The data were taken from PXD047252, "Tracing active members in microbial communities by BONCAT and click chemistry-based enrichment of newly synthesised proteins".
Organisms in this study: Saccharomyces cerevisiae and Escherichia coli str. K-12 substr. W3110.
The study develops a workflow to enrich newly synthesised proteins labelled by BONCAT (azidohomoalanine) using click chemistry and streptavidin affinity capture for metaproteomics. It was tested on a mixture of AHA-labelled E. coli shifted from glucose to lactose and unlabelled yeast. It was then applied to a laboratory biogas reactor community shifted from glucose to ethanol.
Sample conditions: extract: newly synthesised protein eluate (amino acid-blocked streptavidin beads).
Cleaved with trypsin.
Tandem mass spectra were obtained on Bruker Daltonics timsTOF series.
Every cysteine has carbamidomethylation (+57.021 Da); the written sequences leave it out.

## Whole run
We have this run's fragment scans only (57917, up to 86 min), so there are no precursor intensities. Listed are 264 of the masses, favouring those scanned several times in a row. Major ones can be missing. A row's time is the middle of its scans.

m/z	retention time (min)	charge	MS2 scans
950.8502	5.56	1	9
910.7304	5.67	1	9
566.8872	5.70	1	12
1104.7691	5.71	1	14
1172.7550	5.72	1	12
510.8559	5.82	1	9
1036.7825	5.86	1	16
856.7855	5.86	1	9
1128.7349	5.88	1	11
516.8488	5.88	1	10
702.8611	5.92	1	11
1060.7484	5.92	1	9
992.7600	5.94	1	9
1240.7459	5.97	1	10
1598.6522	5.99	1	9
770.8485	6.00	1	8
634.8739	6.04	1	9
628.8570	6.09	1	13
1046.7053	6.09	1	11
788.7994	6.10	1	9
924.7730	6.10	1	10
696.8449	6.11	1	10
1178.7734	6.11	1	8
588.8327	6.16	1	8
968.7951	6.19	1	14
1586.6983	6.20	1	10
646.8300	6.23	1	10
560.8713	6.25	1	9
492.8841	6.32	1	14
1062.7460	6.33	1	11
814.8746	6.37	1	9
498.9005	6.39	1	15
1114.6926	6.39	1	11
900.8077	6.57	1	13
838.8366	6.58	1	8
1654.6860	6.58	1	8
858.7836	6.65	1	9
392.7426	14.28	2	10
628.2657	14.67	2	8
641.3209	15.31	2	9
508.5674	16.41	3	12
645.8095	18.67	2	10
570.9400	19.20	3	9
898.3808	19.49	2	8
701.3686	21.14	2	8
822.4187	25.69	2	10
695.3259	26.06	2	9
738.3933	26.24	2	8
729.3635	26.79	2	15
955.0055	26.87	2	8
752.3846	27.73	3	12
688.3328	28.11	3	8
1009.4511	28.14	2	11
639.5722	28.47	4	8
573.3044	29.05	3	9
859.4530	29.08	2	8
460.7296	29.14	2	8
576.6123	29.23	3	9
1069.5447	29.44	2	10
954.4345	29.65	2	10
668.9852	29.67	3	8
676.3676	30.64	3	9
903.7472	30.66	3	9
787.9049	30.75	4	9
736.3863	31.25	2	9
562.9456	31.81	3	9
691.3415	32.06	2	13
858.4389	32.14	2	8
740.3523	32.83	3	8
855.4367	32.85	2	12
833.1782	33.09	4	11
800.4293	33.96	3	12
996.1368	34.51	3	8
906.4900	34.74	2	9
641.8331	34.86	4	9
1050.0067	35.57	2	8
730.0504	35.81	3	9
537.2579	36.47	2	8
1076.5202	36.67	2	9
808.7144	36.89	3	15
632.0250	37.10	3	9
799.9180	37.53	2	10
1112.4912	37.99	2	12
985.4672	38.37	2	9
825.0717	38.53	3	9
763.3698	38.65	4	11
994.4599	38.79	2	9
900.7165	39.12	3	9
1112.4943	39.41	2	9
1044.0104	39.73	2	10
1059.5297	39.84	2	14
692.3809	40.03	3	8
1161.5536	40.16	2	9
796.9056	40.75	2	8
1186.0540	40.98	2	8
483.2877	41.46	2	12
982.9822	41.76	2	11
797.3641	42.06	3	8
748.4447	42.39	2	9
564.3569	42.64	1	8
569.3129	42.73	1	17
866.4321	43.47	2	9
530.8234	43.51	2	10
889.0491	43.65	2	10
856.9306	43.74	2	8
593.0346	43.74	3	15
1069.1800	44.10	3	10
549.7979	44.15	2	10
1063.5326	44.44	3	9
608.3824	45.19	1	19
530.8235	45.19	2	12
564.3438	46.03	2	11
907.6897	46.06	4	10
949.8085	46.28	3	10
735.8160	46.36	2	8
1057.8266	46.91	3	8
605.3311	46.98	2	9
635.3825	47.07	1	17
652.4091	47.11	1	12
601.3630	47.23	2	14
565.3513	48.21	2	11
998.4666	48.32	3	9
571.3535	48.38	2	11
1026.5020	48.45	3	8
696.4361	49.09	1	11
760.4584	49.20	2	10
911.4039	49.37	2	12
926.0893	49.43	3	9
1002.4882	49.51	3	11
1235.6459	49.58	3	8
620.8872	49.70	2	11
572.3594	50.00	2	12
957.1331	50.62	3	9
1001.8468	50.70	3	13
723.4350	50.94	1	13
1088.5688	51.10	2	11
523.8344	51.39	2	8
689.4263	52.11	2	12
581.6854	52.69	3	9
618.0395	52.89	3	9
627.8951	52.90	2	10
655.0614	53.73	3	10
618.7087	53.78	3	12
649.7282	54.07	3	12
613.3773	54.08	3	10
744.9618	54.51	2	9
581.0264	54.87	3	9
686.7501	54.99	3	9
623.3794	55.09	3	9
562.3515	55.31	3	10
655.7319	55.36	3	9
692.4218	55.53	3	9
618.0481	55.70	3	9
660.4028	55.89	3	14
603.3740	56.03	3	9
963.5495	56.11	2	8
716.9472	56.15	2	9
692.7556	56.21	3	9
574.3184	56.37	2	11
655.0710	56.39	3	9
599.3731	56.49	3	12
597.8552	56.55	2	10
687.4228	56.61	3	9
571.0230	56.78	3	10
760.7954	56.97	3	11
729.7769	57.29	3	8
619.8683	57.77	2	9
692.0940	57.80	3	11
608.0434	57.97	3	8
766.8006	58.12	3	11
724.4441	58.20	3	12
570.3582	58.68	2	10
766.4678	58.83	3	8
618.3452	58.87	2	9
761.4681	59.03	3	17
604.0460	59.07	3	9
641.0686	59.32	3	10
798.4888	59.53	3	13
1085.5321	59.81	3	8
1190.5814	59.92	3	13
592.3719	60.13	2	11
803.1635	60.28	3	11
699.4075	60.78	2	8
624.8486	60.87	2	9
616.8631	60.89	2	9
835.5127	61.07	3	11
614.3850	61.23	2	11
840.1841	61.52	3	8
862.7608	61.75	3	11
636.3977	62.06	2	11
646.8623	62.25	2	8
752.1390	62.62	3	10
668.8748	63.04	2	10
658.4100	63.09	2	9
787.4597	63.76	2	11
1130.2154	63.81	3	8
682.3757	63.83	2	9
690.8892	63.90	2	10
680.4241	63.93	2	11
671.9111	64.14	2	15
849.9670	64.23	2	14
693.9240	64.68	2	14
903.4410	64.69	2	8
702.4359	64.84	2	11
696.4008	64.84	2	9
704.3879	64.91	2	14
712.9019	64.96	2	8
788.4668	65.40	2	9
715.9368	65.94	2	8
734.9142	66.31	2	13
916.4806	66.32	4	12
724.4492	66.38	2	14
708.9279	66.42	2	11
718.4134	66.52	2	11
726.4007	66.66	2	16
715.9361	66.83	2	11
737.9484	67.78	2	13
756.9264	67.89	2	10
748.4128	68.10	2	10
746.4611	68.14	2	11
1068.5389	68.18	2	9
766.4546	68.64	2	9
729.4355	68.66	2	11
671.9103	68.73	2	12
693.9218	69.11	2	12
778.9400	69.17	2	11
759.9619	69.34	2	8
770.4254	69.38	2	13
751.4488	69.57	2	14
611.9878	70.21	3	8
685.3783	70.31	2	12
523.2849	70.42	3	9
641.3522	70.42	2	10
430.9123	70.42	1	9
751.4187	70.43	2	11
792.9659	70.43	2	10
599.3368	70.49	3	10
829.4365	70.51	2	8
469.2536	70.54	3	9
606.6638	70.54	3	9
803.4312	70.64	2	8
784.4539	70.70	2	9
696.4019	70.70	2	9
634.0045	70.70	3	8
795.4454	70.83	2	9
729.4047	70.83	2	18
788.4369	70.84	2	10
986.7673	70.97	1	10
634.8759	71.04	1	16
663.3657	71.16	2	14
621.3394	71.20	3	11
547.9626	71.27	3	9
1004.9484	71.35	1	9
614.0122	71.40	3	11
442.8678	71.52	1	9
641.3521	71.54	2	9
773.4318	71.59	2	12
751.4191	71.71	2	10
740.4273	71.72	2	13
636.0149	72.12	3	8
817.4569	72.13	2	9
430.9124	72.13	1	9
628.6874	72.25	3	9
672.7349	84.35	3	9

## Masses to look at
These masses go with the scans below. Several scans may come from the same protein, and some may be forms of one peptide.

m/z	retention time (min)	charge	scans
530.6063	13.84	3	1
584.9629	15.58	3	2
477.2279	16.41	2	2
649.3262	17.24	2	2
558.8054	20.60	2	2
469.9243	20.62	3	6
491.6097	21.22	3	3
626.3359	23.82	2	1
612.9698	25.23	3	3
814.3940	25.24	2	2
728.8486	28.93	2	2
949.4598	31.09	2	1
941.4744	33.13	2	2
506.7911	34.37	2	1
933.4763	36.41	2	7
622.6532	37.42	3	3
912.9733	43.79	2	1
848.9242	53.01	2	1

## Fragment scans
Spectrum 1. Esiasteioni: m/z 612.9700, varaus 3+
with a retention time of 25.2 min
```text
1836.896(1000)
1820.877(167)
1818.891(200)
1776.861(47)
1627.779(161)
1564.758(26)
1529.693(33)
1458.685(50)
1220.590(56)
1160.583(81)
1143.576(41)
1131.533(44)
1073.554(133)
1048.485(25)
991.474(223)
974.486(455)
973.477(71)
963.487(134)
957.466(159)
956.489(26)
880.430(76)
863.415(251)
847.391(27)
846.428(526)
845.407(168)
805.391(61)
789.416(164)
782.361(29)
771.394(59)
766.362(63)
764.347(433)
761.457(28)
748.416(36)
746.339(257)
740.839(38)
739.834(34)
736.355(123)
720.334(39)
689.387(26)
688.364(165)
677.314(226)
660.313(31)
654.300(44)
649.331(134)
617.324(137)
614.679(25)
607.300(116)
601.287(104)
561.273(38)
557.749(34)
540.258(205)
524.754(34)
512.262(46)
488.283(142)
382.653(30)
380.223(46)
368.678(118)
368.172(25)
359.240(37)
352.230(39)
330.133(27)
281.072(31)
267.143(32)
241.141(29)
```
Ions assigned: none
Hits: not identified

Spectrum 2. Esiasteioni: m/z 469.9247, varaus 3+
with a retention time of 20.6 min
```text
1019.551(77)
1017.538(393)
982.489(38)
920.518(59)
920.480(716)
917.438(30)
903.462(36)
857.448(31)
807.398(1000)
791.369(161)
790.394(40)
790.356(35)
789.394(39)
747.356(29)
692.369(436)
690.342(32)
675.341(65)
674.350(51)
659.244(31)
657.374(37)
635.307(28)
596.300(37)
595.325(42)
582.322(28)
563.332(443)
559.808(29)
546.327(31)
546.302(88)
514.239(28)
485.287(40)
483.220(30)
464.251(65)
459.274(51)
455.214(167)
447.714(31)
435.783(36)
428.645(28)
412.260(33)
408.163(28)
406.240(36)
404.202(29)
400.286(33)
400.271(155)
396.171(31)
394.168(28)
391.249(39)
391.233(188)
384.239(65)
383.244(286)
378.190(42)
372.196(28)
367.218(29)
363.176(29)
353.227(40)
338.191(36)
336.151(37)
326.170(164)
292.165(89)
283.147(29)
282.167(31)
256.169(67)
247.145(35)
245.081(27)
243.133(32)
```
Ions assigned: 400.271 = y3 +PKR; 563.332 = y4 +Y; 282.167 = y4(2+); 692.369 = y5 +E; 807.398 = y6 +D; 404.202 = y6(2+); 920.480 = y7 +L; 1017.538 = y8 +P; 292.165 = b2 +YK; 391.233 = b3 +V; 383.244 = y3-17; 546.302 = y4-17; 675.341 = y5-17; 789.394 = y6-18; 903.462 = y7-17; 464.251 = parent-17(3+); 326.170 = int PLD; 455.214 = int PLDE; 790.394 = y6-18 iso1
Hits:
1) YKVPLDEYPKR - 0.99

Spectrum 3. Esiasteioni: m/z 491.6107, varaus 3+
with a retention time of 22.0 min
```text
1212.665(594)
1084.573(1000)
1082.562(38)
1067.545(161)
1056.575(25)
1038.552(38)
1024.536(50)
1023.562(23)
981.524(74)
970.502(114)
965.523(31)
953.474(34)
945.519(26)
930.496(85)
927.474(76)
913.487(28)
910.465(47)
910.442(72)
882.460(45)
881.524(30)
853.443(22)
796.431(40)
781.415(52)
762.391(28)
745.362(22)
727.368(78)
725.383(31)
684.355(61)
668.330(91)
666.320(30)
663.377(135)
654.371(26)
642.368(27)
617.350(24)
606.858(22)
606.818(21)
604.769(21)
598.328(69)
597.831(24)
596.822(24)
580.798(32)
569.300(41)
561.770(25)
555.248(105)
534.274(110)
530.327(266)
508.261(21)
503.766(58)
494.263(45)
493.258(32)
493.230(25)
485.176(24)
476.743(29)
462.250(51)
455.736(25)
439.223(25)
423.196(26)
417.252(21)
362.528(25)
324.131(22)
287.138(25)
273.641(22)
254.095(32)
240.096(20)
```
Ions assigned: 530.327 = y4; 930.496 = y7 +RED; 494.263 = y8(2+) +G; 1084.573 = y9 +P; 1212.665 = y10 +K; 663.377 = y11(2+) +I; 1056.575 = b9; 1067.545 = y9-17; 534.274 = y9-17(2+); 597.831 = y10-18(2+); 598.328 = y10-17(2+); 654.371 = y11-18(2+); 555.248 = int PGRED; 668.330 = int PGREDL
Hits:
1) FIKPGREDLIER - 0.99

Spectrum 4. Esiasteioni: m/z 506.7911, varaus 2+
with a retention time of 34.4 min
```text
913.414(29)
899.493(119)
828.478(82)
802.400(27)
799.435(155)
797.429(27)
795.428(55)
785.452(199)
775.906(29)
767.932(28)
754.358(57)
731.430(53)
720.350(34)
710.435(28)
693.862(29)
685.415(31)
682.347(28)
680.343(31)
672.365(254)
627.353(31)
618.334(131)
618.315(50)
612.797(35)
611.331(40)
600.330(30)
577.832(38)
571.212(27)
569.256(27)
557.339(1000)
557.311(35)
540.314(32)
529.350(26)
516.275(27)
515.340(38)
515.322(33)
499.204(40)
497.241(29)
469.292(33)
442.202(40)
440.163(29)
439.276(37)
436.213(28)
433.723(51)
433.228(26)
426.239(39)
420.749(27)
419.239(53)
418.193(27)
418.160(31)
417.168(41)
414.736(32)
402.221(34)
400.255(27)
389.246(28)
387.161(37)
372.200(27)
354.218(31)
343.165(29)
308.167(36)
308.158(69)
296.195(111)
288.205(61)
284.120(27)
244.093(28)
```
Ions assigned: 288.205 = y2 +LR; 389.246 = y3 +T; 557.339 = y5 +PA; 672.365 = y6 +D; 785.452 = y7 +I; 899.493 = y8 +N; 540.314 = y5-17
Hits:
1) LNIDPATLR - 0.99

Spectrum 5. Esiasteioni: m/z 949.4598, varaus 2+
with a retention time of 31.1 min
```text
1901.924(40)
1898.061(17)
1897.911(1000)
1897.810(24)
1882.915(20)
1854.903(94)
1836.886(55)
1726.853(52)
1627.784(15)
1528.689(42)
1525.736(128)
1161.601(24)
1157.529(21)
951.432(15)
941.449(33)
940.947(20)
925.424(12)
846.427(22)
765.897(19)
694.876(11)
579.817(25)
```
Ions assigned: 846.427 = y8; 1627.784 = y15; 1726.853 = y16 +V; 940.947 = parent-17(2+); 1897.911 = parent; 941.449 = parent-17(2+) iso1
Hits:
1) (+43.01)-QVGLCHSVQGTAEELAR - 0.40

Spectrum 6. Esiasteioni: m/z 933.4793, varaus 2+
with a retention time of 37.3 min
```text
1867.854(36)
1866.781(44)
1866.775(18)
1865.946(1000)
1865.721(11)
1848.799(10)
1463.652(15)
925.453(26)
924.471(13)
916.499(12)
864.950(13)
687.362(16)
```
Ions assigned: 687.362 = y7; 864.950 = y17(2+); 924.471 = parent-18(2+); 1865.946 = parent
Hits:
1) HGLEQTIADTLGPGGIMR - 0.60

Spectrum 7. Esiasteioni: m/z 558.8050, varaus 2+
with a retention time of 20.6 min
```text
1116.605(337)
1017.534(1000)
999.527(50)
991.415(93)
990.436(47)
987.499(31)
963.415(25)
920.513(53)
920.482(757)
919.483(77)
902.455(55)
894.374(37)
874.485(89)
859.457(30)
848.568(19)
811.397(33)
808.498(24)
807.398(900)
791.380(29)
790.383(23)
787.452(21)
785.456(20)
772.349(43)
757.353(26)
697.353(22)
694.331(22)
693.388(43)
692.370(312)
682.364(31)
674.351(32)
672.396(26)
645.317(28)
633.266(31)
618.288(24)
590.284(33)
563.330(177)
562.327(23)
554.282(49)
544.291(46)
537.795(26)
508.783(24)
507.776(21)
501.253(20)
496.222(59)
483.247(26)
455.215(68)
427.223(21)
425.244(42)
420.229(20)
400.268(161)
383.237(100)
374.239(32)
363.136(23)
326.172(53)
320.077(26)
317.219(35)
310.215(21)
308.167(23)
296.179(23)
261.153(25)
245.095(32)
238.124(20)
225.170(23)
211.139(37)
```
Against scan 2, this peptide measures about 291.16 Da lighter. Recurring here: scan 2's y3, y4, y5, y6, y7 and y8.
Ions assigned: 400.268 = y3 +PKR; 563.330 = y4 +Y; 692.370 = y5 +E; 807.398 = y6 +D; 920.482 = y7 +L; 1017.534 = y8 +P; 310.215 = b3 +VPL; 425.244 = b4 +D; 554.282 = b5 +E; 383.237 = y3-17; 790.383 = y6-17; 999.527 = y8-18; 1116.605 = parent; 326.172 = int PLD; 455.215 = int PLDE
Hits:
1) VPLDEYPKR - 0.99

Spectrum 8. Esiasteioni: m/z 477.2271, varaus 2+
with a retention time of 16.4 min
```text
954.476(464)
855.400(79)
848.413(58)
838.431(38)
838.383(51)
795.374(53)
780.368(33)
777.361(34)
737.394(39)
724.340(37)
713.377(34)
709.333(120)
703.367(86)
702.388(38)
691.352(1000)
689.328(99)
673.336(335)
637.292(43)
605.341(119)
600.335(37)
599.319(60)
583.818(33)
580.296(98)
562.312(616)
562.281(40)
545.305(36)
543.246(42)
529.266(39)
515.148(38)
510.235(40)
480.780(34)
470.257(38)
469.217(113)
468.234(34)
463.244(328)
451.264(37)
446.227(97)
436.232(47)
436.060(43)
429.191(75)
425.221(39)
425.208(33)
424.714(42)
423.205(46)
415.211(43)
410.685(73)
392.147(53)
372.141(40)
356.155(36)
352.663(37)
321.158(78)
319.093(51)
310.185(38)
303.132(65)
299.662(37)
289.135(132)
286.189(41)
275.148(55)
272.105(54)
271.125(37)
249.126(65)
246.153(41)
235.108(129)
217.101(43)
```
Ions assigned: 463.244 = y3 +CKR; 562.312 = y4 +V; 691.352 = y5 +E; 838.431 = y6 +F; 392.147 = b3 +DFE; 286.189 = y2-17; 673.336 = y5-18; 235.108 = a2
Hits:
1) DFEVCKR - 0.90

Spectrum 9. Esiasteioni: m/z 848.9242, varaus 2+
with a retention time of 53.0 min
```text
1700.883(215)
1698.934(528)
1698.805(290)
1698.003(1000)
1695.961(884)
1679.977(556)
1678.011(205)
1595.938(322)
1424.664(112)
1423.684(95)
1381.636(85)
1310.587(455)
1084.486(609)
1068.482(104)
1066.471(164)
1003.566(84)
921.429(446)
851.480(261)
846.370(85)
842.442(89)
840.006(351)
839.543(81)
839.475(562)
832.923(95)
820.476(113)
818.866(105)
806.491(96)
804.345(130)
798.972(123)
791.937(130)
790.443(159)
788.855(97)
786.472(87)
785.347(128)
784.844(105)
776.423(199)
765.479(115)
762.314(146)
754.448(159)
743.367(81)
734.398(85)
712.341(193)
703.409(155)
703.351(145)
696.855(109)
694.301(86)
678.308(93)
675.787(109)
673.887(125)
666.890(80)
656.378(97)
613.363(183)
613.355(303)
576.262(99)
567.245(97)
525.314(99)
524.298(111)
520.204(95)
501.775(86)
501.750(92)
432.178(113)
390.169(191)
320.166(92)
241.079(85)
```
Ions assigned: 613.355 = y6; 776.423 = y7 +Y; 1003.566 = y9 +NL; 432.178 = b5; 694.301 = b7 +YV; 921.429 = b9 +NL; 1084.486 = b10 +Y; 1310.587 = b12 +PE; 1423.684 = b13 +L; 1066.471 = b10-18; 390.169 = int YPE
Hits:
1) TADGSYVNLYPELLAA - 0.85

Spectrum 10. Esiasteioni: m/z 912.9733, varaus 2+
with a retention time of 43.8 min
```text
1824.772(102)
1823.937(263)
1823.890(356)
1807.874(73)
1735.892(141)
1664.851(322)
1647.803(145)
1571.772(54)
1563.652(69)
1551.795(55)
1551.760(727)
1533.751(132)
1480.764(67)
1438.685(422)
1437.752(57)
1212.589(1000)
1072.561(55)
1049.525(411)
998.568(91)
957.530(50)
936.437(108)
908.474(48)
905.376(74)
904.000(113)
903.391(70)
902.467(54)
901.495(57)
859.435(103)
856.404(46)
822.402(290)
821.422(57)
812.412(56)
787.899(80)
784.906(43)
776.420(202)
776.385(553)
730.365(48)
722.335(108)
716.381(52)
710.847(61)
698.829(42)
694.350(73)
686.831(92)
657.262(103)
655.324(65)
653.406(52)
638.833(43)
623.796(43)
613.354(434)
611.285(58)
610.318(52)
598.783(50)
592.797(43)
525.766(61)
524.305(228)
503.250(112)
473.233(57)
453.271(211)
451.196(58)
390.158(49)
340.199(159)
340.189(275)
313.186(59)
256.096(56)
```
Compared with scan 9, the neutral mass is about 128.10 Da heavier. Shared peaks include that scan's y6 and y7. Moved by the same mass: scan 9's b7 to 822.402 (b8 here), b9 to 1049.525 (b10 here), b10 to 1212.589 (b11 here), b12 to 1438.685 (b13 here), b13 to 1551.760 (b14 here).
Ions assigned: 613.354 = y6; 776.420 = y7 +Y; 473.233 = b5; 822.402 = b8 +SYV; 936.437 = b9 +N; 1049.525 = b10 +L; 1212.589 = b11 +Y; 655.324 = b12(2+) +P; 1438.685 = b13 +E; 1551.760 = b14 +L; 776.385 = b14(2+); 1664.851 = b15 +L; 1735.892 = b16 +A; 710.847 = b13-18(2+); 1533.751 = b14-18; 1647.803 = b15-17; 859.435 = b16-18(2+); 340.189 = int PEL; 453.271 = int PELL; 503.250 = int LYPE; 524.305 = int PELLA
Hits:
1) KTADGSYVNLYPELLAA - 0.99

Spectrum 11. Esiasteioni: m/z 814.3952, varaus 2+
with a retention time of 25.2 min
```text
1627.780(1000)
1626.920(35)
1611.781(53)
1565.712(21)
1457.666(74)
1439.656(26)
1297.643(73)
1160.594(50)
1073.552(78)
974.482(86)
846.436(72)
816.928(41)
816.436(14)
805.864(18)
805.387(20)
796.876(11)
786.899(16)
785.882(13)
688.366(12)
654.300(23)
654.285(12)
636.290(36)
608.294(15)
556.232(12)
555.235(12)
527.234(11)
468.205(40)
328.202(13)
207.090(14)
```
Ions assigned: 688.366 = y6; 846.436 = y8 +GT; 974.482 = y9 +Q; 1073.552 = y10 +V; 1160.594 = y11 +S; 1297.643 = y12 +H; 1457.666 = y13 +C; 785.882 = y14(2+) +L; 468.205 = b4; 555.235 = b5 +S; 654.300 = b6 +V; 1439.656 = y13-18; 636.290 = b6-18; 527.234 = a5; 805.387 = parent-18(2+); 1627.780 = parent
Hits:
1) GLCHSVQGTAEELAR - 0.99

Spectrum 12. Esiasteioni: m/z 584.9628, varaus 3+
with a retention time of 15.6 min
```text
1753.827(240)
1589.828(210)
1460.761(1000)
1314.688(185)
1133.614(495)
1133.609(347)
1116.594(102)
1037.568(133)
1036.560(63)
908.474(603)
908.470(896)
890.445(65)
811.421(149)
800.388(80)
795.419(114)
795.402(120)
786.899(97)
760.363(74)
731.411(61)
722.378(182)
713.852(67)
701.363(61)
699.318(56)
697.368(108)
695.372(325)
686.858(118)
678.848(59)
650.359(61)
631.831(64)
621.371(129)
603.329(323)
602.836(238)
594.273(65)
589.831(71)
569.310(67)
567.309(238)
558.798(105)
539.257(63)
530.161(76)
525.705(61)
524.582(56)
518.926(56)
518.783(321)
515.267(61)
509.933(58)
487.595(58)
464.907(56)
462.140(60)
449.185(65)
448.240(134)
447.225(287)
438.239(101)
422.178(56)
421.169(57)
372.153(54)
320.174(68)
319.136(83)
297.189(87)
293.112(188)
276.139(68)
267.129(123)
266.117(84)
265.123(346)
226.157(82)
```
Ions assigned: 447.225 = y4; 697.368 = y6 +IH; 811.421 = y7 +N; 908.470 = y8 +P; 1036.560 = y9 +K; 518.783 = y9(2+); 1133.614 = y10 +P; 567.309 = y10(2+); 602.836 = y11(2+) +A; 695.372 = y13(2+) +GQ; 1460.761 = y14 +A; 487.595 = y14(3+); 1589.828 = y15 +E; 795.419 = y15(2+); 293.112 = b2 +YE; 421.169 = b4 +AG; 890.445 = y8-18; 1116.594 = y10-17; 558.798 = y10-17(2+); 1314.688 = y12-18; 686.858 = y13-17(2+); 722.378 = y14-17(2+); 786.899 = y15-17(2+); 699.318 = b7-18; 265.123 = a2; 297.189 = int APK
Hits:
1) YEAGQAPKPNIHGNTR - 0.99

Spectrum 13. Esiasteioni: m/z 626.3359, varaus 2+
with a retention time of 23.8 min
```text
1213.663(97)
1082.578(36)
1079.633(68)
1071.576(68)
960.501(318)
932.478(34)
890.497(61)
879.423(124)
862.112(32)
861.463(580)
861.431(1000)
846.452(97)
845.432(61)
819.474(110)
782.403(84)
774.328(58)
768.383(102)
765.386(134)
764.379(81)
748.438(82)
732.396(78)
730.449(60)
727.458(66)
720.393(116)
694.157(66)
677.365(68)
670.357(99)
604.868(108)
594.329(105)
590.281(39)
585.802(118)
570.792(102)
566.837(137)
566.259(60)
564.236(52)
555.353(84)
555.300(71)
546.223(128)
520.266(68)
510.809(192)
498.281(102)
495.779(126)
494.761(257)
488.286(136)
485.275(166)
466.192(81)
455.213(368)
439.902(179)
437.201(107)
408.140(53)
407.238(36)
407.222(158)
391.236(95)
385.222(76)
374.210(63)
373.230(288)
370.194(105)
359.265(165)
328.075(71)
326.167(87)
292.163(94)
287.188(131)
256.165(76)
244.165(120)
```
Against scan 2, this peptide measures about 156.10 Da lighter. Shared peaks include scan 2's b2 and b3. Shifted by that mass: that scan's y7 to 764.379 (y6 here), y8 to 861.431 (y7 here).
Ions assigned: 244.165 = y2 +PK; 407.222 = y3 +Y; 764.379 = y6 +LDE; 861.431 = y7 +P; 960.501 = y8 +V; 292.163 = b2 +YK; 391.236 = b3 +V; 488.286 = b4 +P; 845.432 = b7 +LDE; 1071.576 = y9-17; 374.210 = b3-17; 408.140 = int DEY; 455.213 = int PLDE
Hits:
1) YKVPLDEYPK - 0.99

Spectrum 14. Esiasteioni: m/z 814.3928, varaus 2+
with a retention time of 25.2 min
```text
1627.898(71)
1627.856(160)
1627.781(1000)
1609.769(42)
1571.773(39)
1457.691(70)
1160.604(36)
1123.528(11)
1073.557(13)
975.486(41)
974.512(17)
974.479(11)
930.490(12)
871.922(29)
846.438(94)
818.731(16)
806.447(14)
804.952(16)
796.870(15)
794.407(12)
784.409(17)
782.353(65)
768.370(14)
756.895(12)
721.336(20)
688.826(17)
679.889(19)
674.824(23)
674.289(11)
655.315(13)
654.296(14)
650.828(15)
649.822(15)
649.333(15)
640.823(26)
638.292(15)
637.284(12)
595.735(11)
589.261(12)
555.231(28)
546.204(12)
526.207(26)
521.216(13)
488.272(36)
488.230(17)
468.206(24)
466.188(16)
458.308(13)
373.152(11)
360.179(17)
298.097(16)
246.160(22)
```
The same precursor as scan 11 and at about the same time. The peaks in common include scan 11's b4, b5, b6, y8, y9, y10, y11 and y13.
Ions assigned: 246.160 = y2 +AR; 846.438 = y8; 974.479 = y9 +Q; 1073.557 = y10 +V; 1160.604 = y11 +S; 649.333 = y12(2+) +H; 1457.691 = y13 +C; 468.206 = b4; 555.231 = b5 +S; 654.296 = b6 +V; 782.353 = b7 +Q; 640.823 = y12-17(2+)
Hits:
1) GLCHSVQGTAEELAR - 0.99

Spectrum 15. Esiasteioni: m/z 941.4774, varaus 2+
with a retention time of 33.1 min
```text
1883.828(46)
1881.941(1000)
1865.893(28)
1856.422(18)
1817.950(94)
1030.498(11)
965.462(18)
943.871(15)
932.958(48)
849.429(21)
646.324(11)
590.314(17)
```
Ions assigned: 646.324 = y6; 965.462 = b9; 590.314 = b11(2+) +TL; 932.958 = parent-17(2+); 1881.941 = parent
Hits:
1) HGLEQTIADTLGPGGIM(+15.99)R - 0.60

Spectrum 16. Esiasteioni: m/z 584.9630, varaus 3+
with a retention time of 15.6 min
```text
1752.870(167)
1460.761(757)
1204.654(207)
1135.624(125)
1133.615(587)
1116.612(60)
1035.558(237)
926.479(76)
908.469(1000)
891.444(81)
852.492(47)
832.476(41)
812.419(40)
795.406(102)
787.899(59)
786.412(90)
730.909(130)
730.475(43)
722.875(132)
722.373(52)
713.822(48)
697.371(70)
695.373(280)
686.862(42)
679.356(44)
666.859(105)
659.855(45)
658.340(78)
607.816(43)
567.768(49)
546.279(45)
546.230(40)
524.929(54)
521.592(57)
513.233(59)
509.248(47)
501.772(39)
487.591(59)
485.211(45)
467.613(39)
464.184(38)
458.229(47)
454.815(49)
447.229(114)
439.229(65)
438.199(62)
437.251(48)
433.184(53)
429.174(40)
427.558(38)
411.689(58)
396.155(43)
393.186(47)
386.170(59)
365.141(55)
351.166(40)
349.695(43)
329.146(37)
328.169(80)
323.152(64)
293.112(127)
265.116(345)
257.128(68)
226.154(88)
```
Same precursor as scan 12 and at about the same time. The peaks in common include scan 12's y4, y6, y8, y10, y13(2+), y14, y14(3+) and y15(2+).
Ions assigned: 447.229 = y4; 697.371 = y6 +IH; 908.469 = y8 +PN; 1133.615 = y10 +PK; 1204.654 = y11 +A; 666.859 = y12(2+) +Q; 695.373 = y13(2+) +G; 1460.761 = y14 +A; 487.591 = y14(3+); 795.406 = y15(2+) +E; 293.112 = b2 +YE; 679.356 = y6-18; 891.444 = y8-17; 658.340 = y12-17(2+); 686.862 = y13-17(2+); 722.373 = y14-17(2+); 786.412 = y15-18(2+); 265.116 = a2; 1752.870 = parent; 226.154 = int PK; 437.251 = int PKPN
Hits:
1) YEAGQAPKPNIHGNTR - 0.99

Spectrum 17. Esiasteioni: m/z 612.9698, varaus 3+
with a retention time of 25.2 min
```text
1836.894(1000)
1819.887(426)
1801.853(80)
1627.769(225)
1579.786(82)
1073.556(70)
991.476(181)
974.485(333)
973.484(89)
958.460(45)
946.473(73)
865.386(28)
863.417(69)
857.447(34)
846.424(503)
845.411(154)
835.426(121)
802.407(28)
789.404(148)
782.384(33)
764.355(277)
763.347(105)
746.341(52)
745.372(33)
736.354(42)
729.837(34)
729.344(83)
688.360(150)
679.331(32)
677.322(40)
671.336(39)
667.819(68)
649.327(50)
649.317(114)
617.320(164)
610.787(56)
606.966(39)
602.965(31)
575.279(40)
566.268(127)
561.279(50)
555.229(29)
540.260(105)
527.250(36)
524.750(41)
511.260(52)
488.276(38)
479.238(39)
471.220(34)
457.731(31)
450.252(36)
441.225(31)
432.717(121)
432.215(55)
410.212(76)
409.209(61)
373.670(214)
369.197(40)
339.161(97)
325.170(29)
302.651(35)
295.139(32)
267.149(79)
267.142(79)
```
Ions assigned: none
Hits: no confident match

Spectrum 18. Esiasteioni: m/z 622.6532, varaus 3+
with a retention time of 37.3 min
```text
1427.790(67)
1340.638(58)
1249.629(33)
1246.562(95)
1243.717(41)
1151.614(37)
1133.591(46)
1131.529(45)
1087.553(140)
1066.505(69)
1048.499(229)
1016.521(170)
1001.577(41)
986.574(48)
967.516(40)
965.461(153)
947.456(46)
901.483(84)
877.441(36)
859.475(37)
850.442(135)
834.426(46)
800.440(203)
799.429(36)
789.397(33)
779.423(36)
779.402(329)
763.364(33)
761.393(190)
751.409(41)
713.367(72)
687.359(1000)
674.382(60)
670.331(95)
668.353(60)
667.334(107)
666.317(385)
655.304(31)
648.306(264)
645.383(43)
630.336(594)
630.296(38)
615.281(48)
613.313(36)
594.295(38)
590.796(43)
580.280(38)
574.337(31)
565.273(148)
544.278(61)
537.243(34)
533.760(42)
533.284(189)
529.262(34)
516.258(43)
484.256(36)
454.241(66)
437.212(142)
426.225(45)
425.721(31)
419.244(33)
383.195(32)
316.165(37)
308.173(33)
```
Ions assigned: 419.244 = y3 +IMR; 533.284 = y5 +GG; 630.336 = y6 +P; 687.359 = y7 +G; 800.440 = y8 +L; 901.483 = y9 +T; 1016.521 = y10 +D; 1087.553 = y11 +A; 544.278 = y11(2+); 308.173 = b3 +HGL; 437.212 = b4 +E; 565.273 = b5 +Q; 666.317 = b6 +T; 779.402 = b7 +I; 850.442 = b8 +A; 425.721 = b8(2+); 965.461 = b9 +D; 1066.505 = b10 +T; 533.760 = b10(2+); 667.334 = b13(2+) +LGP; 516.258 = y5-17; 613.313 = y6-17; 670.331 = y7-17; 648.306 = b6-18; 761.393 = b7-18; 947.456 = b9-18; 1048.499 = b10-18; 751.409 = a7
Hits:
1) HGLEQTIADTLGPGGIMR - 0.99

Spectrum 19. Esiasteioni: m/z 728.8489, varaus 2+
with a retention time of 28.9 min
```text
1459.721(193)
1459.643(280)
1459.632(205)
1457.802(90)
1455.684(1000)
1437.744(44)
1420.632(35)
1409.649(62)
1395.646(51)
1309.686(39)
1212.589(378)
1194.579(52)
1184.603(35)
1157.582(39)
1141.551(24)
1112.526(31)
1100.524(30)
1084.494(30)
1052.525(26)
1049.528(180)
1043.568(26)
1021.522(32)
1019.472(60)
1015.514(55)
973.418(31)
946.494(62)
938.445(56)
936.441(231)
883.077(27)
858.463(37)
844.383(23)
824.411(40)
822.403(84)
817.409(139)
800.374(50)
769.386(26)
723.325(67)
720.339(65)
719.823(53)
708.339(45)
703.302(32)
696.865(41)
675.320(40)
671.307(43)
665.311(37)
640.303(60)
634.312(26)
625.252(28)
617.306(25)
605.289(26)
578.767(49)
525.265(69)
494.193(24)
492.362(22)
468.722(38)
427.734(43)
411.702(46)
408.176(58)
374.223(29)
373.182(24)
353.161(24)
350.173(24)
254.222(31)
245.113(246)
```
Against scan 10, the neutral mass is about 368.25 Da lighter. Recurring here: scan 10's b8, b9, b10 and b11. Shifted by that mass: scan 10's y7 to 408.176 (y3 here).
Ions assigned: 245.113 = y2 +PE; 408.176 = y3 +Y; 723.325 = b7; 822.403 = b8 +V; 411.702 = b8(2+); 936.441 = b9 +N; 468.722 = b9(2+); 1049.528 = b10 +L; 525.265 = b10(2+); 1212.589 = b11 +Y; 353.161 = b7-18(2+); 1194.579 = b11-18; 1021.522 = a10; 720.339 = parent-17(2+); 350.173 = int SYV
Hits:
1) KTADGSYVNLYPE - 0.75

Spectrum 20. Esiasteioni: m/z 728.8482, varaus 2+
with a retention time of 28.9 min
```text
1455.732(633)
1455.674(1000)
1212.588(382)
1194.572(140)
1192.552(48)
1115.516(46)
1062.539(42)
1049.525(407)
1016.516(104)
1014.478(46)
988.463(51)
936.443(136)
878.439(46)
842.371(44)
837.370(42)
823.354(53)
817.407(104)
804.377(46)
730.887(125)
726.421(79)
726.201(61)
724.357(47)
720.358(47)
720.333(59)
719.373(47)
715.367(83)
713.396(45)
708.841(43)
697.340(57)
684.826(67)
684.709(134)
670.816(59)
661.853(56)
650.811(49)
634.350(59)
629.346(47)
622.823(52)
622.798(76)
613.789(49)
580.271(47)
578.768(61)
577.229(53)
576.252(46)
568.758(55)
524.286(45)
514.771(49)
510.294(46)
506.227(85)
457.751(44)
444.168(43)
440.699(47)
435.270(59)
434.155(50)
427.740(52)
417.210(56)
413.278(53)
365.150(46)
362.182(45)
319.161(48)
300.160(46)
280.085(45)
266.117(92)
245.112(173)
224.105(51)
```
Against scan 10, the neutral mass is about 368.25 Da lighter. The peaks in common include scan 10's b9, b10 and b11.
Ions assigned: 245.112 = y2 +PE; 936.443 = b9; 1049.525 = b10 +L; 1212.588 = b11 +Y; 804.377 = b8-18; 1194.572 = b11-18; 720.333 = parent-17(2+)
Hits:
1) KTADGSYVNLYPE - 0.70

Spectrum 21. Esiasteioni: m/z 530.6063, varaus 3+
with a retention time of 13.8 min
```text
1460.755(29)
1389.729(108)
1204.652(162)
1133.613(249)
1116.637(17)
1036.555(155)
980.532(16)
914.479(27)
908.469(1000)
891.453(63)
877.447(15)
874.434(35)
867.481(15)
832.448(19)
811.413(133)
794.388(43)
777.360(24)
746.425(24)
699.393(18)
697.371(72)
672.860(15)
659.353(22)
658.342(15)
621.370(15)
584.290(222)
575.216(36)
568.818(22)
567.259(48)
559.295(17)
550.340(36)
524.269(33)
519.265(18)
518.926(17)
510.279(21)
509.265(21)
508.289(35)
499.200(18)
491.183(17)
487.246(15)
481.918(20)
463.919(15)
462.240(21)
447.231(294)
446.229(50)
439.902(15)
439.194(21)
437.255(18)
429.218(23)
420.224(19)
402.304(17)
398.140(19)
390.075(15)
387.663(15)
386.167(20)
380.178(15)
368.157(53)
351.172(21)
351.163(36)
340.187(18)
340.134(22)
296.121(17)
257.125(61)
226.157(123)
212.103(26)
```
Compared with scan 12, the neutral mass is about 163.07 Da lighter. Recurring here: scan 12's y4, y6, y7, y8, y9, y10 and y14.
Ions assigned: 447.231 = y4; 584.290 = y5 +H; 697.371 = y6 +I; 811.413 = y7 +N; 908.469 = y8 +P; 1036.555 = y9 +K; 1133.613 = y10 +P; 1204.652 = y11 +A; 1389.729 = y13 +GQ; 1460.755 = y14 +A; 386.167 = b4; 429.218 = y4-18; 567.259 = y5-17; 340.187 = y6-18(2+); 794.388 = y7-17; 891.453 = y8-17; 446.229 = y8-17(2+); 510.279 = y9-17(2+); 658.342 = y12-17(2+); 368.157 = b4-18; 439.194 = b5-18; 212.103 = int PN; 257.125 = int AGQ; 519.265 = int PNIHG
Hits:
1) EAGQAPKPNIHGNTR - 0.99

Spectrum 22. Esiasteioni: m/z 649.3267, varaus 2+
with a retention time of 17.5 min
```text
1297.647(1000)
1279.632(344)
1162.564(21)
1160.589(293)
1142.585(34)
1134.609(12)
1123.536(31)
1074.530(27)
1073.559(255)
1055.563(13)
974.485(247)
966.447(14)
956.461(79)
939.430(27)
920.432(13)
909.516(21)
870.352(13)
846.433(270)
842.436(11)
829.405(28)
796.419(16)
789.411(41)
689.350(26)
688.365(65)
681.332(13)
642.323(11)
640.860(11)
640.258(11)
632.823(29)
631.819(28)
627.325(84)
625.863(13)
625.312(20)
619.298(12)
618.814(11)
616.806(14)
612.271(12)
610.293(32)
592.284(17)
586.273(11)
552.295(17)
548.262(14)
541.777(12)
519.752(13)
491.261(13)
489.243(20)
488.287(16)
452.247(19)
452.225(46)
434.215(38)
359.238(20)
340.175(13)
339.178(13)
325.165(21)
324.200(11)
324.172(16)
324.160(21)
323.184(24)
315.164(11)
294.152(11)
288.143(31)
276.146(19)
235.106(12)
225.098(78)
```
Relative to scan 14, this peptide measures about 330.13 Da lighter. The peaks in common include scan 14's y8, y9, y10 and y11. Shifted by that mass: that scan's b5 to 225.098 (b2 here), b6 to 324.172 (b3 here), b7 to 452.225 (b4 here).
Ions assigned: 359.238 = y3 +LAR; 488.287 = y4 +E; 688.365 = y6 +AE; 789.411 = y7 +T; 846.433 = y8 +G; 974.485 = y9 +Q; 1073.559 = y10 +V; 1160.589 = y11 +S; 225.098 = b2 +HS; 324.172 = b3 +V; 452.225 = b4 +Q; 610.293 = b6 +GT; 681.332 = b7 +A; 939.430 = b9 +EE; 1123.536 = b11 +LA; 829.405 = y8-17; 1055.563 = y10-18; 1142.585 = y11-18; 434.215 = b4-18; 592.284 = b6-18; 1297.647 = parent; 315.164 = int SVQ
Hits:
1) HSVQGTAEELAR - 0.99

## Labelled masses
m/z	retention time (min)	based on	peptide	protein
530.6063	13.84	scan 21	EAGQAPKPNIHGNTR	melA
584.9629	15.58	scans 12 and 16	YEAGQAPKPNIHGNTR	melA
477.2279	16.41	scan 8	DFEVCKR	melA
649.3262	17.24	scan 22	HSVQGTAEELAR	melA
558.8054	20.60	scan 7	VPLDEYPKR	melA
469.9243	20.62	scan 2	YKVPLDEYPKR	melA
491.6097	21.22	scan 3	FIKPGREDLIER	melA
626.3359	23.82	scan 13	YKVPLDEYPK	melA
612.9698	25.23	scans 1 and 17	not assigned	-
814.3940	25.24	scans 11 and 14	GLCHSVQGTAEELAR	melA
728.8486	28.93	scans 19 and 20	KTADGSYVNLYPE (uncertain)	melA, if the peptide is right
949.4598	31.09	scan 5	(+43.01)-QVGLCHSVQGTAEELAR (only a guess)	melA, if the peptide is right
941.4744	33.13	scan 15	HGLEQTIADTLGPGGIM(+15.99)R (uncertain)	melA, if the peptide is right
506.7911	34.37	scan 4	LNIDPATLR	melA
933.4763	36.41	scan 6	HGLEQTIADTLGPGGIMR (uncertain)	melA, if the peptide is right
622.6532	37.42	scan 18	HGLEQTIADTLGPGGIMR	melA
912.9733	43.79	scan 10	KTADGSYVNLYPELLAA	melA
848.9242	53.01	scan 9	TADGSYVNLYPELLAA	melA

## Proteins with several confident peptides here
- Scans 2, 3, 4, 7, 8, 9, 10, 11, 12, 13, 14, 16, 18, 21 and 22: 13 peptides of Alpha-galactosidase (melA, P06720). These scans cover residues 98-122, 171-185, 187-195, 213-245 and 276-298 of its 451 residues. Scans 5, 6, 15, 19 and 20 may belong here too.